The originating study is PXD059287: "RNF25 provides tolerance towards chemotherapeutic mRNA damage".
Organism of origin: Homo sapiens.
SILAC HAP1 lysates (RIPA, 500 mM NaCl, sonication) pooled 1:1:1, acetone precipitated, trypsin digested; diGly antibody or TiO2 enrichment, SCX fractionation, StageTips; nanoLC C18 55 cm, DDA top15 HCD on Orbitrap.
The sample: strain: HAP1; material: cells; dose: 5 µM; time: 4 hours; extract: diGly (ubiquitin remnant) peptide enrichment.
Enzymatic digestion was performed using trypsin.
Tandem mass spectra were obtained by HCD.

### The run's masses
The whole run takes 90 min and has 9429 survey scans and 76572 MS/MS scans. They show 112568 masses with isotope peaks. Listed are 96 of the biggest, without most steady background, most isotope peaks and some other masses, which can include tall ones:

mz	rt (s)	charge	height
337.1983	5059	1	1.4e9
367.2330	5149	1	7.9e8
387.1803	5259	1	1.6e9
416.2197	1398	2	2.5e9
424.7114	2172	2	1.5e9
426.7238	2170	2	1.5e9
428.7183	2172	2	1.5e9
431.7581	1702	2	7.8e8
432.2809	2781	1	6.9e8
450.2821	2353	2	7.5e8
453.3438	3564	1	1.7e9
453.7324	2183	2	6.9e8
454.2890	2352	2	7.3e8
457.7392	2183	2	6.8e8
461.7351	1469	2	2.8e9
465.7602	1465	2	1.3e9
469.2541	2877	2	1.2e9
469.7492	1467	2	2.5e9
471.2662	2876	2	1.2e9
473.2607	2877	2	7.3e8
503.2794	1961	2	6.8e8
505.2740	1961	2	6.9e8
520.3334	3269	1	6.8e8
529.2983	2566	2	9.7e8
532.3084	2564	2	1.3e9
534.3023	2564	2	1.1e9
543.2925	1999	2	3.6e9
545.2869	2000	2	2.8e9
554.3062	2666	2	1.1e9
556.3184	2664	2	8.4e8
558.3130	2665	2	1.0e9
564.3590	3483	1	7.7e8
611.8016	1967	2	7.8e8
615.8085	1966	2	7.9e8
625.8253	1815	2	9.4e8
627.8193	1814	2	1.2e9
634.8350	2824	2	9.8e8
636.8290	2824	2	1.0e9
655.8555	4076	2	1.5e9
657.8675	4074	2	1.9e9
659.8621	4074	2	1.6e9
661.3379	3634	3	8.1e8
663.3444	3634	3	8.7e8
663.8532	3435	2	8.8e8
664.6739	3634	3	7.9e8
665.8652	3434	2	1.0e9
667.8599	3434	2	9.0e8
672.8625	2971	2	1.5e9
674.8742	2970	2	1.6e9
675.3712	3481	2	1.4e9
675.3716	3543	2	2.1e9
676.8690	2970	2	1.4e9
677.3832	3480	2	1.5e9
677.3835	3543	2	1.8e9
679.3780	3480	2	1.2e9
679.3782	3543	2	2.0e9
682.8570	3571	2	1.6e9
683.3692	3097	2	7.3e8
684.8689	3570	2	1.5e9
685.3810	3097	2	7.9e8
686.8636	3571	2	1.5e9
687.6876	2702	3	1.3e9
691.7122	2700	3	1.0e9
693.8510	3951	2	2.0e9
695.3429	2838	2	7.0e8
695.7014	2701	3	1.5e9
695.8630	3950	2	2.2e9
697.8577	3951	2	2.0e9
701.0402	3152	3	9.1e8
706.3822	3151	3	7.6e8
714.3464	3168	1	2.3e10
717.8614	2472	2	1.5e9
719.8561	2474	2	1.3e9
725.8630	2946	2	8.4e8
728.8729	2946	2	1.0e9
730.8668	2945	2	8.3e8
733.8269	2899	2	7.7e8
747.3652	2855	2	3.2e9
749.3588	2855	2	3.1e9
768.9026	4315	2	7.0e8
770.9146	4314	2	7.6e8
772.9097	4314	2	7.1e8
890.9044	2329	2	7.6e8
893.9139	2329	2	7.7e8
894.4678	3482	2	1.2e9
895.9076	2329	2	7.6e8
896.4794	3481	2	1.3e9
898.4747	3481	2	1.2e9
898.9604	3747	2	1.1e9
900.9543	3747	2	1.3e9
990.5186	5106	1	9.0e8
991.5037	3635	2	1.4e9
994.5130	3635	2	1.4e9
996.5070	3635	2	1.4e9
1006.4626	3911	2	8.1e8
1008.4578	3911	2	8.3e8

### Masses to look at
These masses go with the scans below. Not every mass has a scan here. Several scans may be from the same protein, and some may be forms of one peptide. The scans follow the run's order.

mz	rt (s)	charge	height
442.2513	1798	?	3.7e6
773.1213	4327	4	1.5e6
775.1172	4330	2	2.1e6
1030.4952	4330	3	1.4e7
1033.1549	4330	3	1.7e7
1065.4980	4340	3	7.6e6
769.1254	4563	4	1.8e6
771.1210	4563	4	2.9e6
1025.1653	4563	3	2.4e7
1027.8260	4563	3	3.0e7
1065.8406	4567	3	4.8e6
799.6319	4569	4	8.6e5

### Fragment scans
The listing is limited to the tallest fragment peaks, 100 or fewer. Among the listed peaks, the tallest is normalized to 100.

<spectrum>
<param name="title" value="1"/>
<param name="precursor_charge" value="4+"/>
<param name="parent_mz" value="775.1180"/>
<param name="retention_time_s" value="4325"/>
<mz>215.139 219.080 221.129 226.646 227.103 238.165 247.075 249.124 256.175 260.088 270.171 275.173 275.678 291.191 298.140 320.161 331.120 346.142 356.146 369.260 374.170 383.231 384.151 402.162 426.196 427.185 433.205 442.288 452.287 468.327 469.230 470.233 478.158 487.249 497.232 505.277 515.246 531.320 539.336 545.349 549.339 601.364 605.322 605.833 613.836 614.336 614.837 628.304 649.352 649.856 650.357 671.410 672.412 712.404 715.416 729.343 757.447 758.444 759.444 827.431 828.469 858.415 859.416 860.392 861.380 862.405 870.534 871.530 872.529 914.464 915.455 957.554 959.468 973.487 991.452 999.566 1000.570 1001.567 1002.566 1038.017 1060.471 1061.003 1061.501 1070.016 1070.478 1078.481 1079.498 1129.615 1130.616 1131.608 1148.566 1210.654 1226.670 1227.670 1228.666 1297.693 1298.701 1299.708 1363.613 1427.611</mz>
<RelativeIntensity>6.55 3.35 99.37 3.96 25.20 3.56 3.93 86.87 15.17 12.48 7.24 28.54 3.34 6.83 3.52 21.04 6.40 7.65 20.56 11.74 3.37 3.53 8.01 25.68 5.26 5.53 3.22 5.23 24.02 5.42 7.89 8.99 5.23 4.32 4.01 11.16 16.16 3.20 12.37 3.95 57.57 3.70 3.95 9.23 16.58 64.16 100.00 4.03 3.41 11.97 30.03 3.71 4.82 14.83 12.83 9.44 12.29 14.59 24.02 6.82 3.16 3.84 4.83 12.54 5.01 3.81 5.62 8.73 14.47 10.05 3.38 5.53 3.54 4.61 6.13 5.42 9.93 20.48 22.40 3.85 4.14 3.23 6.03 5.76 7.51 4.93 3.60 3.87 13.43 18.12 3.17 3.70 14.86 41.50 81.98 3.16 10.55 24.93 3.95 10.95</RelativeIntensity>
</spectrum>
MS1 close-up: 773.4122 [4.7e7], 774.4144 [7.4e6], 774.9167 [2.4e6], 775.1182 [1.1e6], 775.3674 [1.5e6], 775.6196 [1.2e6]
Suggested sequence: SGDAAIVDMVPGK[+8.0142]PM[+15.9949]C[+125.0477]VESFSDYPPLGR[+10.0083]
Confidence in the match: 85%
Source protein: Elongation factor 1-alpha 1 (EEF1A1, P68104) (or a close relative)
Fragment ions:
* 549.339 = y5
* 275.173 = y5 2+
* 402.162 = b5
* 452.287 = y4
* 515.246 = b6
* 712.404 = y6
* 860.392 = b9
* 260.088 = b3
* 914.464 = y8
* 729.343 = b8
* 384.151 = b5-H2O
* 827.431 = y7
* 331.120 = b4
* 1061.501 = y18-NH3 2+
* 1070.016 = y18 2+
* 487.249 = a6
* 497.232 = b6-H2O
* 226.646 = y4 2+
* 1363.613 = b25-NH3 2+
* 374.170 = a5
* 1061.003 = y18-H2O 2+
* 1148.566 = y10

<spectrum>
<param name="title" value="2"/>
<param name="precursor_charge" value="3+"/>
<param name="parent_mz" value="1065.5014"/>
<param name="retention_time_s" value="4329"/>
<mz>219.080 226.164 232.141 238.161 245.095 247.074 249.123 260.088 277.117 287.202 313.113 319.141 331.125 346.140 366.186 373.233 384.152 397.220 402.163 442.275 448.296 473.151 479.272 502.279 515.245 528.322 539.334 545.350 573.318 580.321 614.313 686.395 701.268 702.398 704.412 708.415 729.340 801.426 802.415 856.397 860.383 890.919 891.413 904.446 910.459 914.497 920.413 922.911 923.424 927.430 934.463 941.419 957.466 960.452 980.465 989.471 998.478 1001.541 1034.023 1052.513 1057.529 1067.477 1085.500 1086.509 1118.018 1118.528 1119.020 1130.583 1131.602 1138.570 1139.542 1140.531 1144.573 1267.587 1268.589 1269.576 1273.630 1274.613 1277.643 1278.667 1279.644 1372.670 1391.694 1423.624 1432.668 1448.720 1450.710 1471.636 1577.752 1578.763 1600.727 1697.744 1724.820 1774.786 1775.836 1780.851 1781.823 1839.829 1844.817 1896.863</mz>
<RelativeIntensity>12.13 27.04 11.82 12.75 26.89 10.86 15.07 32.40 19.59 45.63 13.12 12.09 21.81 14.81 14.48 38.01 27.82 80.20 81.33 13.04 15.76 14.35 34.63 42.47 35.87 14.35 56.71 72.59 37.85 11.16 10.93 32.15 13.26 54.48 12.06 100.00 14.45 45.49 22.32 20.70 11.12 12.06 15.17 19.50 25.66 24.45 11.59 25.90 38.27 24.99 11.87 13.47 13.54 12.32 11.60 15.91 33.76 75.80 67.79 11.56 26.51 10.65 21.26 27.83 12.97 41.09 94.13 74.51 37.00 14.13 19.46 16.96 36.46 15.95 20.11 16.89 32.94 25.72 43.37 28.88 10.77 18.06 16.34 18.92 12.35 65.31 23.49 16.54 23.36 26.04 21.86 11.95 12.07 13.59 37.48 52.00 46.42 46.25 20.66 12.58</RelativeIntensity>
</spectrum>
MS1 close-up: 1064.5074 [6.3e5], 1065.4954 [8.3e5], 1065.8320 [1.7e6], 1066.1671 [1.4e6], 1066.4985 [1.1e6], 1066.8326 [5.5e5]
Suggested sequence: SGDAAIVDMVPGK[+114.0429]PM[+15.9949]C[+125.0477]VESFSDYPPLGR picked at isotope +1
Confidence in the match: 85%
Source protein: Elongation factor 1-alpha 1 (EEF1A1, P68104) (or a close relative)
Fragment ions:
* 1119.020 = y18 2+ 2nd isotope
* 402.163 = b5
* 539.334 = y5
* 702.398 = y6
* 1118.528 = y18 2+ isotope
* 515.245 = b6
* 260.088 = b3
* 384.152 = b5-H2O
* 331.125 = b4
* 1268.589 = y11 isotope
* 904.446 = y8
* 1267.587 = y11
* 729.340 = b8
* 1138.570 = y10
* 313.113 = b4-H2O
* 442.275 = y4
* 1118.018 = y18 2+
* 232.141 = y2
* 860.383 = b9
* 614.313 = b7

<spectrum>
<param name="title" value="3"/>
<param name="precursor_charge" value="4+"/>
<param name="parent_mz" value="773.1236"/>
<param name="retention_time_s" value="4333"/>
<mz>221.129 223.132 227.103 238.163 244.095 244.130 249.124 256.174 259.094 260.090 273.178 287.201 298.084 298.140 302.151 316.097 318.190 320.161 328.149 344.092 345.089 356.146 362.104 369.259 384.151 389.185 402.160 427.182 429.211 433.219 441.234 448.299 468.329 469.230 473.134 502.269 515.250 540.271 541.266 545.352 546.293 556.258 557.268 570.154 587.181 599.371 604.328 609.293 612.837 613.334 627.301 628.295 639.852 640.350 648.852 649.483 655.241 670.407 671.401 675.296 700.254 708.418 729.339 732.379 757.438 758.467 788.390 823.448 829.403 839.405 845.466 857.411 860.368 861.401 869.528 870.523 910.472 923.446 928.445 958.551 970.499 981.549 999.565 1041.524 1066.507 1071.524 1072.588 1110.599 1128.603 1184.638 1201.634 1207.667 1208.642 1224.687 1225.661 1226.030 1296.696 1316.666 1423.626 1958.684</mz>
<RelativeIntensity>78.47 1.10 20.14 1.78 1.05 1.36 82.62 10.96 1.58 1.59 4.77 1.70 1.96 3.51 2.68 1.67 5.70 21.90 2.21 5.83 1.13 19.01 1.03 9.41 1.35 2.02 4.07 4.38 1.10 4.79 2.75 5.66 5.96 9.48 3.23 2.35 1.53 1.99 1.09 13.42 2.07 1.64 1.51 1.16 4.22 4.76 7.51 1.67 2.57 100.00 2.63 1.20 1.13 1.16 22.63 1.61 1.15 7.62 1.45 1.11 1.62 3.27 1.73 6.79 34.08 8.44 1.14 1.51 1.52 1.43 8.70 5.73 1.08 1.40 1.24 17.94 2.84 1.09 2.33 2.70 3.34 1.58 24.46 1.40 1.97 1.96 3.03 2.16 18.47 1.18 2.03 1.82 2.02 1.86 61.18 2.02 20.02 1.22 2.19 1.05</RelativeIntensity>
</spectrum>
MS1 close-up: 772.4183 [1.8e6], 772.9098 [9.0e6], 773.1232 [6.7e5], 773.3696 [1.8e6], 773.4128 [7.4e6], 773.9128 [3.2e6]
Relative to scan 1, this peptide measures about 7.98 Da lighter. The peaks in common include that scan's b3, b5, b6 and b8.
Suggested sequence: SGDAAIVDMVPGK[+4.0251]PM[+15.9949]C[+125.0477]VESFSDYPPLGR[+6.0201]
Confidence in the match: 60%
Also possible: SGDAAIVDM[+15.9949]VPGK[+4.0251]PMC[+125.0477]VESFSDYPPLGR[+6.0201], probability 25%
Too few site-determining ions to place the modification firmly.
Source protein: Elongation factor 1-alpha 1 (EEF1A1, P68104) (or a close relative)
Fragment ions for the first candidate:
* 545.352 = y5
* 448.299 = y4
* 273.178 = y5 2+
* 402.160 = b5
* 708.418 = y6
* 910.472 = y8
* 238.163 = y2
* 729.339 = b8
* 260.090 = b3
* 515.250 = b6
* 823.448 = y7
* 384.151 = b5-H2O
* 628.295 = y11-H2O 2+
* 860.368 = b9

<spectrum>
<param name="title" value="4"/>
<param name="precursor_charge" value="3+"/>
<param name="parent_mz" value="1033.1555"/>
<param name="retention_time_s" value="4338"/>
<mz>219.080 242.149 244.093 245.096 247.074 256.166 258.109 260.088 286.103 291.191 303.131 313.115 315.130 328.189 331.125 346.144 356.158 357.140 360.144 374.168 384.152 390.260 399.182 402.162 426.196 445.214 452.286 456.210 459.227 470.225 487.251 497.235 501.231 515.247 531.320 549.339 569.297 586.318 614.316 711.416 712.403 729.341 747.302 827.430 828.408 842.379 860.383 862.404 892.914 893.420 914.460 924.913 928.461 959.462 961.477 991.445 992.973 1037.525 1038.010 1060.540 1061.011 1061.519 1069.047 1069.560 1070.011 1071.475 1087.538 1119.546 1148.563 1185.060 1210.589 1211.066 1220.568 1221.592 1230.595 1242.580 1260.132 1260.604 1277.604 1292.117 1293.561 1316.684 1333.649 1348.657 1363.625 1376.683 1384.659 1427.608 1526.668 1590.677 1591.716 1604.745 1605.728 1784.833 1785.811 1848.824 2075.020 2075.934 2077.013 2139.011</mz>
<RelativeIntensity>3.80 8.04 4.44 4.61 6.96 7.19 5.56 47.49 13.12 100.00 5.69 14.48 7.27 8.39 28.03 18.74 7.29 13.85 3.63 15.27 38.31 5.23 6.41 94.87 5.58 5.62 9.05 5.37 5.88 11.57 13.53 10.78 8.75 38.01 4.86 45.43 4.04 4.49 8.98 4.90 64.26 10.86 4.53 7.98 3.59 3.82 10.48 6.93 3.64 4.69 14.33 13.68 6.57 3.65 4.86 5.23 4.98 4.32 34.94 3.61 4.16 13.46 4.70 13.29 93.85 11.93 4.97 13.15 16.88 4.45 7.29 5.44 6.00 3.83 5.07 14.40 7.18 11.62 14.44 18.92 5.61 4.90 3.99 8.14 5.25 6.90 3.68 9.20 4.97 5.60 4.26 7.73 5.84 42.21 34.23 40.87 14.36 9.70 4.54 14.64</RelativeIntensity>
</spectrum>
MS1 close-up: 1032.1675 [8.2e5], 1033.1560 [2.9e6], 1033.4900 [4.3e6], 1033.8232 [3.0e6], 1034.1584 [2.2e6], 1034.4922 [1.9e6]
The same neutral mass as scan 1, at another charge and at about the same time. Shared peaks include scan 1's b9, y4, y5, y6, y7, y8, y10 and y18 2+.
Suggested sequence: SGDAAIVDMVPGK[+8.0142]PM[+15.9949]C[+125.0477]VESFSDYPPLGR[+10.0083]
Confidence in the match: 90%
Source protein: Elongation factor 1-alpha 1 (EEF1A1, P68104) (or a close relative)
Fragment ions:
* 291.191 = int PGK[+8.0142]
* 402.162 = b5
* 1070.011 = y18 2+
* 712.403 = y6
* 260.088 = b3
* 549.339 = y5
* 1784.833 = y15-CH4SO
* 1848.824 = y15
* 384.152 = b5-H2O
* 515.247 = b6
* 1038.010 = y18-CH4SO 2+
* 331.125 = b4
* 1292.117 = y22 2+
* 346.144 = int VDM
* 1148.563 = y10
* 374.168 = a5
* 2139.011 = y18
* 313.115 = b4-H2O
* 1277.604 = y11
* 1242.580 = y21 2+
* 914.460 = y8
* 924.913 = y15 2+
* 487.251 = a6
* 1061.519 = y9
* 1119.546 = y19 2+
* 729.341 = b8
* 497.235 = b6-H2O
* 860.383 = b9
* 452.286 = y4
* 614.316 = b7
* 328.189 = int IVD
* 1348.657 = y23 2+
* 242.149 = y2
* 827.430 = y7
* 1604.745 = y13
* 315.130 = int GDAA
* 256.166 = int AAI
* 247.074 = int DM
* 1376.683 = y12
* 459.227 = int IVDM
* 303.131 = a4
* 445.214 = int VDMV
* 258.109 = int DAA
* 390.260 = int VPGK[+8.0142]
* 992.973 = y16 2+
* 1087.538 = y19-CH4SO 2+
* 893.420 = y15-CH4SO 2+ isotope
* 245.096 = int PM[+15.9949]
* 586.318 = a7
* 1185.060 = y20 2+
* 244.093 = int GDA
* 1061.011 = y18-H2O 2+
* 842.379 = b9-H2O
* 219.080 = int DM-CO
* 959.462 = b10
* 892.914 = y15-CH4SO 2+

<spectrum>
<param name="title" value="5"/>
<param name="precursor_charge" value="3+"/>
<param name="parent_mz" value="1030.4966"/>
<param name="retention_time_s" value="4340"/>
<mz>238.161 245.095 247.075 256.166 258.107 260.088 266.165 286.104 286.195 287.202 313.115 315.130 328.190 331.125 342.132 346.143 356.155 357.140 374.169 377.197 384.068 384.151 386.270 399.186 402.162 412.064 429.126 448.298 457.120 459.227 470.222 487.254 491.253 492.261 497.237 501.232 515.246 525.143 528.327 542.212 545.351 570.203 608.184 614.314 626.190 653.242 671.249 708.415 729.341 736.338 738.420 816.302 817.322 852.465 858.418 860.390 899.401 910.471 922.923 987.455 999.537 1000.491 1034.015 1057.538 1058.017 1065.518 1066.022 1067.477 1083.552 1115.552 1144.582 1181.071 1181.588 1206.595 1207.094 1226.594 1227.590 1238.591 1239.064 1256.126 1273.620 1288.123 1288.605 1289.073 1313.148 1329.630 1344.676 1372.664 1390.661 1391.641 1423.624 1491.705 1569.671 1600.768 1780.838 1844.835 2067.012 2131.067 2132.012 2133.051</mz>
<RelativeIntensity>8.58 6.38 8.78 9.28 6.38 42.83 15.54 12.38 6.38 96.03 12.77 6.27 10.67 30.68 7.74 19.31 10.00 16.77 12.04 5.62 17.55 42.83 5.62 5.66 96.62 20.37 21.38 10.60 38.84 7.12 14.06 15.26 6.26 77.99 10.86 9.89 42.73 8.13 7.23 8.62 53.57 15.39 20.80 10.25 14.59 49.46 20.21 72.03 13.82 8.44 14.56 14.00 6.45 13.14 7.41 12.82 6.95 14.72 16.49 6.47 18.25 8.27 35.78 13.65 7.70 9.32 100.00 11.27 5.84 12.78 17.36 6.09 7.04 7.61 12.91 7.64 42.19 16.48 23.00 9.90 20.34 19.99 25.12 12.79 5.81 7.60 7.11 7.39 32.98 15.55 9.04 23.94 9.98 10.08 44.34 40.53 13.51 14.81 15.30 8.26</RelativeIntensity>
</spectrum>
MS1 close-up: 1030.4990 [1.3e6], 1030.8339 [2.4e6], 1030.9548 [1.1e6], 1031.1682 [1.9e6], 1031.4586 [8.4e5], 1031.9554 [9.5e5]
Compared with scan 1, the neutral mass is about 7.97 Da lighter. The peaks in common include scan 1's b3, b4, b5, b6, b8 and b9. Moved by the same mass, divided by the ion's charge: scan 1's y18 2+ to 1066.022.
Suggested sequence: SGDAAIVDMVPGK[+4.0251]PM[+15.9949]C[+125.0477]VESFSDYPPLGR[+6.0201]
Confidence in the match: 90%
Source protein: Elongation factor 1-alpha 1 (EEF1A1, P68104) (or a close relative)
Fragment ions:
* 1066.022 = y18 2+
* 402.162 = b5
* 287.202 = int PGK[+4.0251]
* 708.415 = y6
* 545.351 = y5
* 1780.838 = y15-CH4SO
* 260.088 = b3
* 384.151 = b5-H2O
* 515.246 = b6
* 1844.835 = y15
* 1034.015 = y18-CH4SO 2+
* 331.125 = b4
* 1273.620 = y11
* 1288.123 = y22 2+
* 346.143 = int VDM
* 1144.582 = y10
* 922.923 = y15 2+
* 1238.591 = y21 2+
* 487.254 = a6
* 910.471 = y8
* 729.341 = b8
* 1057.538 = y9
* 860.390 = b9
* 1115.552 = y19 2+
* 313.115 = b4-H2O
* 374.169 = a5
* 497.237 = b6-H2O
* 328.190 = int IVD
* 448.298 = y4
* 614.314 = b7
* 1600.768 = y13
* 1256.126 = y22-CH4SO 2+
* 256.166 = int AAI
* 247.075 = int DM
* 238.161 = y2
* 528.327 = y5-NH3
* 459.227 = int IVDM
* 1344.676 = y23 2+
* 245.095 = int PM[+15.9949]
* 258.107 = int DAA
* 315.130 = int GDAA
* 1181.071 = y20 2+
* 1083.552 = y19-CH4SO 2+
* 386.270 = int VPGK[+4.0251]

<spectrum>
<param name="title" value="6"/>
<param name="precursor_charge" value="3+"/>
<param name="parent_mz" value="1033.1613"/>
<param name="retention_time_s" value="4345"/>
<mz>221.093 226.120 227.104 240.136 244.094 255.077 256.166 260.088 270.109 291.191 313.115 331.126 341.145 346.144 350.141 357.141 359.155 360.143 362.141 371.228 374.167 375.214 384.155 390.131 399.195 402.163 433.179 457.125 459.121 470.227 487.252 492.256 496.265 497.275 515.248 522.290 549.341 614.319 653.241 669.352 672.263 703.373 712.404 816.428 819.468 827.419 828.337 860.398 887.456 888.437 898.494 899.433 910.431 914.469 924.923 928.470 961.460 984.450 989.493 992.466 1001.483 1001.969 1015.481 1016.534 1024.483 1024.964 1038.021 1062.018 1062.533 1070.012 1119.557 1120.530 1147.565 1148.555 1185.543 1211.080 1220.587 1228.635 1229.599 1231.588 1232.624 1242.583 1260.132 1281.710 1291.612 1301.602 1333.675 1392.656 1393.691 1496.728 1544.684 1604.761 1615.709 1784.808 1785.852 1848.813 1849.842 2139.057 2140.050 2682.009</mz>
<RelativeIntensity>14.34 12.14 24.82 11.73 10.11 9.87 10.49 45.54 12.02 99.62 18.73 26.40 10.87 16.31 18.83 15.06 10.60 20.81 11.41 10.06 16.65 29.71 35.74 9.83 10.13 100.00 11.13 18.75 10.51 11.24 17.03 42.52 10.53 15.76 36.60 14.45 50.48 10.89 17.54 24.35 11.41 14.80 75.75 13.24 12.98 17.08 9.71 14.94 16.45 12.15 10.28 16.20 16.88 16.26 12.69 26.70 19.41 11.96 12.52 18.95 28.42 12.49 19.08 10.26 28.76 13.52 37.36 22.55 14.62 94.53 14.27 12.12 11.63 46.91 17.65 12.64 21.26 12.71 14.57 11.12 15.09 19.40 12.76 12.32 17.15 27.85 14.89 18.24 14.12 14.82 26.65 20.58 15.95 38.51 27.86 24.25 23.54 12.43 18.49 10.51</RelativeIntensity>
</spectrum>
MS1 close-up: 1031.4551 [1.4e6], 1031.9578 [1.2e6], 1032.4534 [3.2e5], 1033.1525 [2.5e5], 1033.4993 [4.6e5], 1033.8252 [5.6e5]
The same precursor as scan 4 and at about the same time. Shared peaks include that scan's y7, y8, y10, y15, y15 2+, y18 2+, y19 2+ and y21 2+.
Suggested sequence: SGDAAIVDMVPGK[+8.0142]PM[+15.9949]C[+125.0477]VESFSDYPPLGR[+10.0083]
Confidence in the match: 90%
Source protein: Elongation factor 1-alpha 1 (EEF1A1, P68104) (or a close relative)
Fragment ions:
* 402.163 = b5
* 291.191 = int PGK[+8.0142]
* 1070.012 = y18 2+
* 712.404 = y6
* 549.341 = y5
* 1148.555 = y10
* 260.088 = b3
* 515.248 = b6
* 384.155 = b5-H2O
* 331.126 = b4
* 1848.813 = y15
* 1242.583 = y21 2+
* 313.115 = b4-H2O
* 827.419 = y7
* 487.252 = a6
* 374.167 = a5
* 346.144 = int VDM
* 914.469 = y8
* 1232.624 = b13-NH3
* 860.398 = b9
* 1496.728 = y27-H2O 2+
* 1119.557 = y19 2+
* 924.923 = y15 2+
* 984.450 = y16-NH3 2+
* 614.319 = b7
* 256.166 = int AAI
* 244.094 = int GDA

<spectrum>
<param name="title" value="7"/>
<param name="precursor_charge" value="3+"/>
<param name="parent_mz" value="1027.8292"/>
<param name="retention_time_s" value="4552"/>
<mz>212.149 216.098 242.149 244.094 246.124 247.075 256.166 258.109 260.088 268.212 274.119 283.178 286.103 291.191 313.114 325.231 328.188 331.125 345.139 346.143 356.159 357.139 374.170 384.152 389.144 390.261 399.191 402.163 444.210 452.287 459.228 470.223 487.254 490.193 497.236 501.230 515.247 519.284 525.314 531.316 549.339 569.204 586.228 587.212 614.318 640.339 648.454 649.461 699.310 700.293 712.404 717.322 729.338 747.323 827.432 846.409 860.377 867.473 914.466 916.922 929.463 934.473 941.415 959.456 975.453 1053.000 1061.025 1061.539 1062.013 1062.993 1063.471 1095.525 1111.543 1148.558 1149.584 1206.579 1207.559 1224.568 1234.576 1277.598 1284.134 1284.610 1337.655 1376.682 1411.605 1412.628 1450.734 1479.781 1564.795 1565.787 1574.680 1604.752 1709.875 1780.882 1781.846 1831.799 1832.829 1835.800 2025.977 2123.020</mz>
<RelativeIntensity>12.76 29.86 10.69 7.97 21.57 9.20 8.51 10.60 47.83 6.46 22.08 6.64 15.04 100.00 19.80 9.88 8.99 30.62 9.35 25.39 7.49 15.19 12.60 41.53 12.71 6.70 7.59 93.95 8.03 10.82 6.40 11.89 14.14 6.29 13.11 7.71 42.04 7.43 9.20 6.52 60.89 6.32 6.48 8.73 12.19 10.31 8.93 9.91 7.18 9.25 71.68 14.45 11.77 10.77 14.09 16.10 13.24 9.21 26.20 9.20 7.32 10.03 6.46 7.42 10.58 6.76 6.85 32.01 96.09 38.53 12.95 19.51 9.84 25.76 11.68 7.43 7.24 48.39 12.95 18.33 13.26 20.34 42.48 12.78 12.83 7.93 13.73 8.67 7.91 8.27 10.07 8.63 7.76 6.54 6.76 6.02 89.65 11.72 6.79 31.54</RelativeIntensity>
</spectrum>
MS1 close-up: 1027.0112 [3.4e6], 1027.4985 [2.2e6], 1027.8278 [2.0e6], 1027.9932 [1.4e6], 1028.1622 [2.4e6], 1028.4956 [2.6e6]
Compared with scan 1, this peptide measures about 15.98 Da lighter. Shared peaks include that scan's b8, b9, y4, y5, y6, y7, y8 and y10. Shifted by that mass, divided by the ion's charge: scan 1's y18 2+ to 1062.013.
Suggested sequence: SGDAAIVDMVPGK[+8.0142]PMC[+125.0477]VESFSDYPPLGR[+10.0083]
Confidence in the match: 90%
Source protein: Elongation factor 1-alpha 1 (EEF1A1, P68104) (or a close relative)
Fragment ions:
* 291.191 = int PGK[+8.0142]
* 1062.013 = y18 2+
* 402.163 = b5
* 1832.829 = y15
* 712.404 = y6
* 549.339 = y5
* 260.088 = b3
* 515.247 = b6
* 384.152 = b5-H2O
* 1061.539 = y9
* 2123.020 = y18
* 331.125 = b4
* 914.466 = y8
* 1148.558 = y10
* 346.143 = int VDM
* 313.114 = b4-H2O
* 1095.525 = b12-H2O
* 1277.598 = y11
* 487.254 = a6
* 827.432 = y7
* 1284.134 = y22 2+
* 860.377 = b9
* 497.236 = b6-H2O
* 1234.576 = y21 2+
* 1376.682 = y12
* 374.170 = a5
* 614.318 = b7
* 729.338 = b8
* 452.287 = y4
* 242.149 = y2
* 258.109 = int DAA
* 1111.543 = y19 2+
* 247.075 = int DM
* 916.922 = y15 2+
* 328.188 = int IVD
* 1604.752 = y13
* 256.166 = int AAI
* 244.094 = int GDA
* 519.284 = int PGK[+8.0142]PM
* 959.456 = b10
* 2025.977 = y17
* 1053.000 = y18-H2O 2+
* 390.261 = int VPGK[+8.0142]
* 459.228 = int IVDM

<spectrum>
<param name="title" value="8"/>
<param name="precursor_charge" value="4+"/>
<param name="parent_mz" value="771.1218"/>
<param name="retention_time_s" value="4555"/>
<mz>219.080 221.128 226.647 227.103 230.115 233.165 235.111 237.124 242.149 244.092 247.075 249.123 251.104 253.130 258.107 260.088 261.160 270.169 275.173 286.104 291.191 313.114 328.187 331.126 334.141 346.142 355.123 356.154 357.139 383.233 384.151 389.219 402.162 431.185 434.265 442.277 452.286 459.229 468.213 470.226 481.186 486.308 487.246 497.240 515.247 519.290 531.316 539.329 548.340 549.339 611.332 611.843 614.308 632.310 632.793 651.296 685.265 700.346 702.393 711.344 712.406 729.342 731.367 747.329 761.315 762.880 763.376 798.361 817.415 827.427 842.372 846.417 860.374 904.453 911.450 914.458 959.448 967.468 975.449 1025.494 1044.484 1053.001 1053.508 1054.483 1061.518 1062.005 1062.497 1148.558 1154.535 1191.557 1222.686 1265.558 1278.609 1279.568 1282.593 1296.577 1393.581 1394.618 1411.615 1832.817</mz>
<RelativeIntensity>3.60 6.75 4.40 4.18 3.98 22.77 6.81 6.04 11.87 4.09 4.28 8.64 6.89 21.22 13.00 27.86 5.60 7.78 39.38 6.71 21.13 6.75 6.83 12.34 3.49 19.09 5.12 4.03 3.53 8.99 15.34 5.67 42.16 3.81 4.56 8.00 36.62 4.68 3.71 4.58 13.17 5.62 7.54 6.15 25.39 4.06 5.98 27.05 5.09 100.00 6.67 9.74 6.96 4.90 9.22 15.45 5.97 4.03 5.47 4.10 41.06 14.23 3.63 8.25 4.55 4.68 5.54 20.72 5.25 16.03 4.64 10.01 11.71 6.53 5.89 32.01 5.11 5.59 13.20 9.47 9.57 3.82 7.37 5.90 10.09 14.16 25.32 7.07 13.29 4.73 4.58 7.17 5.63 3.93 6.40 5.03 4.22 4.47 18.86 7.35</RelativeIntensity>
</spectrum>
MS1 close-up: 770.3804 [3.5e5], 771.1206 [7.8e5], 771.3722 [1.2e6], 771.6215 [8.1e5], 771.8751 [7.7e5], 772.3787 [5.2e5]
Same neutral mass as scan 7, in a different charge state and at about the same time. Recurring here: that scan's y5, y6, y7, y8, y9, y10, y15 and y18 2+.
Suggested sequence: SGDAAIVDMVPGK[+8.0142]PMC[+125.0477]VESFSDYPPLGR[+10.0083]
Confidence in the match: 90%
Source protein: Elongation factor 1-alpha 1 (EEF1A1, P68104) (or a close relative)
Fragment ions:
* 549.339 = y5
* 402.162 = b5
* 712.406 = y6
* 275.173 = y5 2+
* 452.286 = y4
* 914.458 = y8
* 260.088 = b3
* 515.247 = b6
* 291.191 = int PGK[+8.0142]
* 346.142 = int VDM
* 827.427 = y7
* 384.151 = b5-H2O
* 729.342 = b8
* 1062.005 = y18 2+
* 258.107 = int DAA
* 331.126 = b4
* 242.149 = y2
* 860.374 = b9
* 1061.518 = y9
* 1044.484 = y9-NH3
* 1053.508 = y18-NH3 2+
* 1832.817 = y15
* 1148.558 = y10
* 614.308 = b7
* 328.187 = int IVD
* 313.114 = b4-H2O
* 497.240 = b6-H2O
* 685.265 = int PMC[+125.0477]VE
* 967.468 = b18 2+
* 959.448 = b10
* 459.229 = int IVDM
* 842.372 = b9-H2O
* 226.647 = y4 2+
* 247.075 = int DM
* 711.344 = b8-H2O
* 244.092 = int GDA
* 1053.001 = y18-H2O 2+
* 219.080 = int DM-CO

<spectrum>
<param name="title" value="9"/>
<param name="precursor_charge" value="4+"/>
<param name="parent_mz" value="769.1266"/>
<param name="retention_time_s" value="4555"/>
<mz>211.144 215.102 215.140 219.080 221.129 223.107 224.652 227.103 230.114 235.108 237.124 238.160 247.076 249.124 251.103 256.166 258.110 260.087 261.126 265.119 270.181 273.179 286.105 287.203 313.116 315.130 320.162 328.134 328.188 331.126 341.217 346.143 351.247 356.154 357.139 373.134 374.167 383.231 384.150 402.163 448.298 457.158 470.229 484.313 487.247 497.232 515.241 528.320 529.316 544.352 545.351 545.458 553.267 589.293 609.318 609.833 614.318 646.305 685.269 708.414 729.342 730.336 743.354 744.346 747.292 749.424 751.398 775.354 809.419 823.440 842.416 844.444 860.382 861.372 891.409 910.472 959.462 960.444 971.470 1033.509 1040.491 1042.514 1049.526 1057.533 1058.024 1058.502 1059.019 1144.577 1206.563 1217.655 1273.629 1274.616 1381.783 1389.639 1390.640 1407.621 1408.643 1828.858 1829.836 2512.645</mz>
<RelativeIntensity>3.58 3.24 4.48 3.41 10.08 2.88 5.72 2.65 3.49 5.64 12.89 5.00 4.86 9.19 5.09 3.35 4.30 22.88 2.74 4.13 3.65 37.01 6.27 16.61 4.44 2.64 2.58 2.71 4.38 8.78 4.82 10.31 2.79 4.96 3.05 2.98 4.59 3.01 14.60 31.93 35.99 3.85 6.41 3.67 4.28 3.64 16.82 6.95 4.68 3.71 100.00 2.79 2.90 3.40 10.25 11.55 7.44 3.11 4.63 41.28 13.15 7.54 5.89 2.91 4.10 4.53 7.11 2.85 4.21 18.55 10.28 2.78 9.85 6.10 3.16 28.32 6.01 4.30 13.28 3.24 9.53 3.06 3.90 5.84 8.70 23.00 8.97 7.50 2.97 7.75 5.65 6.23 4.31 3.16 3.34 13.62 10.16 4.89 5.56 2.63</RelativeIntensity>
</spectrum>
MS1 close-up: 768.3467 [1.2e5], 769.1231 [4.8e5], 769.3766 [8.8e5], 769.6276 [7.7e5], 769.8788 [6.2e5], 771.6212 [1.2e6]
Compared with scan 5, this peptide measures about 15.99 Da lighter. The peaks in common include scan 5's y2, y4, y5, y6, y8, y9, y10 and y11. Shifted by that mass, divided by the ion's charge: that scan's y18 2+ to 1058.024.
Suggested sequence: SGDAAIVDMVPGK[+4.0251]PMC[+125.0477]VESFSDYPPLGR[+6.0201]
Confidence in the match: 90%
Source protein: Elongation factor 1-alpha 1 (EEF1A1, P68104) (or a close relative)
Fragment ions:
* 545.351 = y5
* 708.414 = y6
* 273.179 = y5 2+
* 448.298 = y4
* 402.163 = b5
* 910.472 = y8
* 260.087 = b3
* 823.440 = y7
* 515.241 = b6
* 287.203 = int PGK[+4.0251]
* 384.150 = b5-H2O
* 729.342 = b8
* 346.143 = int VDM
* 860.382 = b9
* 331.126 = b4
* 1058.024 = y18 2+
* 1144.577 = y10
* 614.318 = b7
* 528.320 = y5-NH3
* 959.462 = b10
* 743.354 = int PGK[+4.0251]PMC[+125.0477]
* 1057.533 = y9
* 224.652 = y4 2+
* 1273.629 = y11
* 235.108 = int SF
* 238.160 = y2
* 247.076 = int DM
* 685.269 = int PMC[+125.0477]VE
* 374.167 = a5
* 313.116 = b4-H2O
* 328.188 = int IVD
* 258.110 = int DAA
* 457.158 = int PMC[+125.0477]
* 497.232 = b6-H2O
* 211.144 = int PL
* 219.080 = int DM-CO
* 256.166 = int AAI
* 215.102 = int VD
* 351.247 = y3
* 261.126 = int YP
* 328.134 = int C[+125.0477]V
* 315.130 = int GDAA

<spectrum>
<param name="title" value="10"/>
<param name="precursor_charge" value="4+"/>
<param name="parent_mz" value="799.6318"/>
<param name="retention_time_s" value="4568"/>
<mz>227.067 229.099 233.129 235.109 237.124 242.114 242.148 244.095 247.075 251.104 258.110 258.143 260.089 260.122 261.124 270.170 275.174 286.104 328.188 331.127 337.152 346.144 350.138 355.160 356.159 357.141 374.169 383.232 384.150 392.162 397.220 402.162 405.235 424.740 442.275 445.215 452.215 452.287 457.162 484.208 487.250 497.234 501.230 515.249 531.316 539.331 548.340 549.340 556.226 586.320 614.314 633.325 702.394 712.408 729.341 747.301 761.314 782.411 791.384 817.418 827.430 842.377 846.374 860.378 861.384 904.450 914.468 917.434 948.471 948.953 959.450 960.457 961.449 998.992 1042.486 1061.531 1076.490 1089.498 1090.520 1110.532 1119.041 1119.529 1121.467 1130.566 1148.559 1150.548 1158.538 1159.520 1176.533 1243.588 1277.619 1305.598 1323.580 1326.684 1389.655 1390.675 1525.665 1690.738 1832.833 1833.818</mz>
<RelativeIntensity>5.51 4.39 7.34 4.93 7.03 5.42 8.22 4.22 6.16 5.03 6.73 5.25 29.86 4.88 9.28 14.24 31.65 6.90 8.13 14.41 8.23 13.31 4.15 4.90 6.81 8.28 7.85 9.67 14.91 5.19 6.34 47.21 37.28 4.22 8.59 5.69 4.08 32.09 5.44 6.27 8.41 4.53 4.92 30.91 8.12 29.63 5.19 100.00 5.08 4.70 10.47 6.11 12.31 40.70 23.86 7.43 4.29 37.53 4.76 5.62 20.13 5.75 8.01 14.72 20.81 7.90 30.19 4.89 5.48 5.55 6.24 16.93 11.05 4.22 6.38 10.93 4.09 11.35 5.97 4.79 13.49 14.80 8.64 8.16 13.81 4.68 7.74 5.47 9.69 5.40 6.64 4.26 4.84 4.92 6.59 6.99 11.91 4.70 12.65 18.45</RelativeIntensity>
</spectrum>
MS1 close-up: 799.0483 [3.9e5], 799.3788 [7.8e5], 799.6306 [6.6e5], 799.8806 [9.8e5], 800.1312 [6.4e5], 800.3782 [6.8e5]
Suggested sequence: SGDAAIVDMVPGK[+114.0429]PM[+15.9949]C[+125.0477]VESFSDYPPLGR picked at isotope +2
Confidence in the match: 85%
Source protein: Elongation factor 1-alpha 1 (EEF1A1, P68104) (or a close relative)
Fragment ions:
* 402.162 = b5
* 515.249 = b6
* 260.089 = b3
* 539.331 = y5
* 729.341 = b8
* 861.384 = b9 isotope
* 960.457 = b10 isotope
* 384.150 = b5-H2O
* 860.378 = b9
* 331.127 = b4
* 270.170 = y5 2+
* 346.144 = int VDM
* 702.394 = y6
* 614.314 = b7
* 442.275 = y4
* 487.250 = a6
* 328.188 = int IVD
* 904.450 = y8
* 374.169 = a5
* 1158.538 = y19-H2O 2+
* 258.110 = int DAA
* 397.220 = int PGK[+114.0429]
* 959.450 = b10
* 842.377 = b9-H2O
* 445.215 = int VDMV
* 817.418 = y7
* 791.384 = b15-H2O 2+
* 586.320 = a7
* 497.234 = b6-H2O
* 244.095 = int GDA
* 350.138 = int FSD

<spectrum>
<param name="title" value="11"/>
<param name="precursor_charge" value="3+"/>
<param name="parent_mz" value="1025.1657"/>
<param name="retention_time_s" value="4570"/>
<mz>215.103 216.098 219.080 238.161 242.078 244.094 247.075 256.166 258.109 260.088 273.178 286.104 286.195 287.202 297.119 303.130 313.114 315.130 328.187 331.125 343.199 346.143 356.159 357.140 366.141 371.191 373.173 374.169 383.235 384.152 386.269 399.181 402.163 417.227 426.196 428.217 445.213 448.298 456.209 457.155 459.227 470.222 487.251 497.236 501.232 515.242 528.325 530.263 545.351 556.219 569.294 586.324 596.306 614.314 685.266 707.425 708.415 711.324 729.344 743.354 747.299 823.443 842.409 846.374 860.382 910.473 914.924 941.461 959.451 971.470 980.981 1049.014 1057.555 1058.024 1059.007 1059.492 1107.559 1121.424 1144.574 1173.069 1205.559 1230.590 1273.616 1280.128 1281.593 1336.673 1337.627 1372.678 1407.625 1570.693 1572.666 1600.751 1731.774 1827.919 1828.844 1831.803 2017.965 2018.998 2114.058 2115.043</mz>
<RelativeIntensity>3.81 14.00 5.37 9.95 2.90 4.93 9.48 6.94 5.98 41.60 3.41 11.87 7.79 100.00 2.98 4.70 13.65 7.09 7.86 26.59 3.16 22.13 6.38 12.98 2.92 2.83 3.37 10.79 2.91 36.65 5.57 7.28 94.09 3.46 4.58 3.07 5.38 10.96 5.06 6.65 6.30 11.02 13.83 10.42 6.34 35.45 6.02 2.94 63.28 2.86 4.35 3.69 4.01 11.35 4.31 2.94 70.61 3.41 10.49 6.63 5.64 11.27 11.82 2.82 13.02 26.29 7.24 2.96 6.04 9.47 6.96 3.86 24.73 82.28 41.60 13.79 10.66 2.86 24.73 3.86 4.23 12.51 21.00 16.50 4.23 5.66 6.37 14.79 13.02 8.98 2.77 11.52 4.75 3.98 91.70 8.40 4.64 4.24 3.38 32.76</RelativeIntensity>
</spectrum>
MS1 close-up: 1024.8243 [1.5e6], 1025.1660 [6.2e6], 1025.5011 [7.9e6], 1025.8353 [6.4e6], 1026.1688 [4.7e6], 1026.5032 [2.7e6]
The same neutral mass as scan 9, at another charge and at about the same time. Recurring here: that scan's y5 2+, y6, y7, y8, y9, y10, y11 and y18 2+.
Suggested sequence: SGDAAIVDMVPGK[+4.0251]PMC[+125.0477]VESFSDYPPLGR[+6.0201]
Confidence in the match: 90%
Source protein: Elongation factor 1-alpha 1 (EEF1A1, P68104) (or a close relative)
Fragment ions:
* 287.202 = int PGK[+4.0251]
* 402.163 = b5
* 1828.844 = y15
* 1058.024 = y18 2+
* 708.415 = y6
* 545.351 = y5
* 260.088 = b3
* 384.152 = b5-H2O
* 515.242 = b6
* 2115.043 = y18
* 331.125 = b4
* 910.473 = y8
* 1057.555 = y9
* 1144.574 = y10
* 346.143 = int VDM
* 1273.616 = y11
* 1280.128 = y22 2+
* 1372.678 = y12
* 487.251 = a6
* 313.114 = b4-H2O
* 860.382 = b9
* 1230.590 = y21 2+
* 1600.751 = y13
* 614.314 = b7
* 823.443 = y7
* 448.298 = y4
* 374.169 = a5
* 1107.559 = y19 2+
* 729.344 = b8
* 497.236 = b6-H2O
* 238.161 = y2
* 247.075 = int DM
* 328.187 = int IVD
* 914.924 = y15 2+
* 315.130 = int GDAA
* 980.981 = y16 2+
* 256.166 = int AAI
* 457.155 = int PMC[+125.0477]
* 743.354 = int PGK[+4.0251]PMC[+125.0477]
* 459.227 = int IVDM
* 959.451 = b10
* 528.325 = y5-NH3
* 258.109 = int DAA
* 1336.673 = y23 2+
* 386.269 = int VPGK[+4.0251]
* 445.213 = int VDMV
* 219.080 = int DM-CO
* 244.094 = int GDA
* 1731.774 = y14
* 303.130 = a4
* 2017.965 = y17
* 685.266 = int PMC[+125.0477]VE
* 596.306 = b7-H2O
* 1173.069 = y20 2+
* 1049.014 = y18-H2O 2+
* 215.103 = int VD
* 586.324 = a7
* 711.324 = b8-H2O
* 273.178 = y5 2+
* 242.078 = b3-H2O
* 371.191 = int DAAI

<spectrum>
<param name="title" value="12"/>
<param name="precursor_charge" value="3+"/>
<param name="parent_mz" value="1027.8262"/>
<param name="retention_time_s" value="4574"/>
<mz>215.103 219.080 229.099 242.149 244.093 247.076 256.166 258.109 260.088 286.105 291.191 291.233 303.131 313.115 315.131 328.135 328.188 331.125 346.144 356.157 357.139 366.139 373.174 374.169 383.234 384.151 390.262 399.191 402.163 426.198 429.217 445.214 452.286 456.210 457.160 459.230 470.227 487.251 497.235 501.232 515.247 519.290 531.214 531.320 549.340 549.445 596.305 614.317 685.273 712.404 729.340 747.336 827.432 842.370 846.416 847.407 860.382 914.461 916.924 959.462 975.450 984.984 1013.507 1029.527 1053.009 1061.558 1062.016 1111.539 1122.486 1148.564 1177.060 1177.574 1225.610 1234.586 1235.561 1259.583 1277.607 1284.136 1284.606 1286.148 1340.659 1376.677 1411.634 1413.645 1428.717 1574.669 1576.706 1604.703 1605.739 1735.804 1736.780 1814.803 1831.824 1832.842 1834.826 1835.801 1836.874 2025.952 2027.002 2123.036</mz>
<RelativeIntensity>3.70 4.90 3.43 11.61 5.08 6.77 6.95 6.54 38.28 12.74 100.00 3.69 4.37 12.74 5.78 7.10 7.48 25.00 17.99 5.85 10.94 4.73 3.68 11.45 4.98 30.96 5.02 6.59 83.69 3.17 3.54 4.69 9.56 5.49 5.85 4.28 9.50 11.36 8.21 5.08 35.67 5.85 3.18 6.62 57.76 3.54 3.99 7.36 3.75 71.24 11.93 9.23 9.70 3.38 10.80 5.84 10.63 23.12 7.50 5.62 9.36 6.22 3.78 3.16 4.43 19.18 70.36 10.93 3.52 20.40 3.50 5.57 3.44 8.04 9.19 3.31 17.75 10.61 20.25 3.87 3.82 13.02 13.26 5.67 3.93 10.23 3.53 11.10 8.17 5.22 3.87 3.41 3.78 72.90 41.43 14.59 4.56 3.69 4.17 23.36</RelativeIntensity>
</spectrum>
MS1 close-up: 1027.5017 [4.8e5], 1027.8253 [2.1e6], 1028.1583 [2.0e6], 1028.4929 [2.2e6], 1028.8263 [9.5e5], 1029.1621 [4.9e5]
Same neutral mass as scan 8, in a different charge state and at about the same time. The peaks in common include scan 8's y4, y5, y6, y7, y8, y10, y15 and y18 2+.
Suggested sequence: SGDAAIVDMVPGK[+8.0142]PMC[+125.0477]VESFSDYPPLGR[+10.0083]
Confidence in the match: 90%
Source protein: Elongation factor 1-alpha 1 (EEF1A1, P68104) (or a close relative)
Fragment ions:
* 291.191 = int PGK[+8.0142]
* 402.163 = b5
* 1832.842 = y15
* 712.404 = y6
* 1062.016 = y18 2+
* 549.340 = y5
* 260.088 = b3
* 515.247 = b6
* 384.151 = b5-H2O
* 331.125 = b4
* 2123.036 = y18
* 914.461 = y8
* 1148.564 = y10
* 346.144 = int VDM
* 1277.607 = y11
* 1411.634 = b26-H2O 2+
* 1376.677 = y12
* 313.115 = b4-H2O
* 729.340 = b8
* 242.149 = y2
* 374.169 = a5
* 487.251 = a6
* 1604.703 = y13
* 1111.539 = y19 2+
* 860.382 = b9
* 827.432 = y7
* 452.286 = y4
* 497.235 = b6-H2O
* 1234.586 = y21 2+
* 916.924 = y15 2+
* 328.188 = int IVD
* 614.317 = b7
* 328.135 = int C[+125.0477]V
* 256.166 = int AAI
* 247.076 = int DM
* 258.109 = int DAA
* 984.984 = y16 2+
* 457.160 = int PMC[+125.0477]
* 315.131 = int GDAA
* 959.462 = b10
* 1735.804 = y14
* 244.093 = int GDA
* 390.262 = int VPGK[+8.0142]
* 219.080 = int DM-CO
* 445.214 = int VDMV
* 1053.009 = y18-H2O 2+
* 303.131 = a4
* 459.230 = int IVDM
* 596.305 = b7-H2O
* 1340.659 = y23 2+
* 685.273 = int PMC[+125.0477]VE
* 215.103 = int VD
* 2025.952 = y17
* 1177.060 = y20 2+
* 229.099 = int PM
* 1814.803 = y15-H2O
* 842.370 = b9-H2O
* 1259.583 = y11-H2O

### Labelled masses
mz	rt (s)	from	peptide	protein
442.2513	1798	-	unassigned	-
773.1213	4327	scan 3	SGDAAIVDMVPGK[+4.0251]PM[+15.9949]C[+125.0477]VESFSDYPPLGR[+6.0201] (site uncertain)	EEF1A1 (or a close relative)
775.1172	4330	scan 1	SGDAAIVDMVPGK[+8.0142]PM[+15.9949]C[+125.0477]VESFSDYPPLGR[+10.0083]	EEF1A1 (or a close relative)
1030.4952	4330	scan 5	SGDAAIVDMVPGK[+4.0251]PM[+15.9949]C[+125.0477]VESFSDYPPLGR[+6.0201]	EEF1A1 (or a close relative)
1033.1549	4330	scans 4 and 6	SGDAAIVDMVPGK[+8.0142]PM[+15.9949]C[+125.0477]VESFSDYPPLGR[+10.0083]	EEF1A1 (or a close relative)
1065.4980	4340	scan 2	SGDAAIVDMVPGK[+114.0429]PM[+15.9949]C[+125.0477]VESFSDYPPLGR picked at isotope +1	EEF1A1 (or a close relative)
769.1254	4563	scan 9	SGDAAIVDMVPGK[+4.0251]PMC[+125.0477]VESFSDYPPLGR[+6.0201]	EEF1A1 (or a close relative)
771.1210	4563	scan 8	SGDAAIVDMVPGK[+8.0142]PMC[+125.0477]VESFSDYPPLGR[+10.0083]	EEF1A1 (or a close relative)
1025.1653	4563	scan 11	SGDAAIVDMVPGK[+4.0251]PMC[+125.0477]VESFSDYPPLGR[+6.0201]	EEF1A1 (or a close relative)
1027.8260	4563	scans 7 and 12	SGDAAIVDMVPGK[+8.0142]PMC[+125.0477]VESFSDYPPLGR[+10.0083]	EEF1A1 (or a close relative)
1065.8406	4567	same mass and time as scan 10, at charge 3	SGDAAIVDMVPGK[+114.0429]PM[+15.9949]C[+125.0477]VESFSDYPPLGR picked at isotope +2	EEF1A1 (or a close relative)
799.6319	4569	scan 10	SGDAAIVDMVPGK[+114.0429]PM[+15.9949]C[+125.0477]VESFSDYPPLGR picked at isotope +2	EEF1A1 (or a close relative)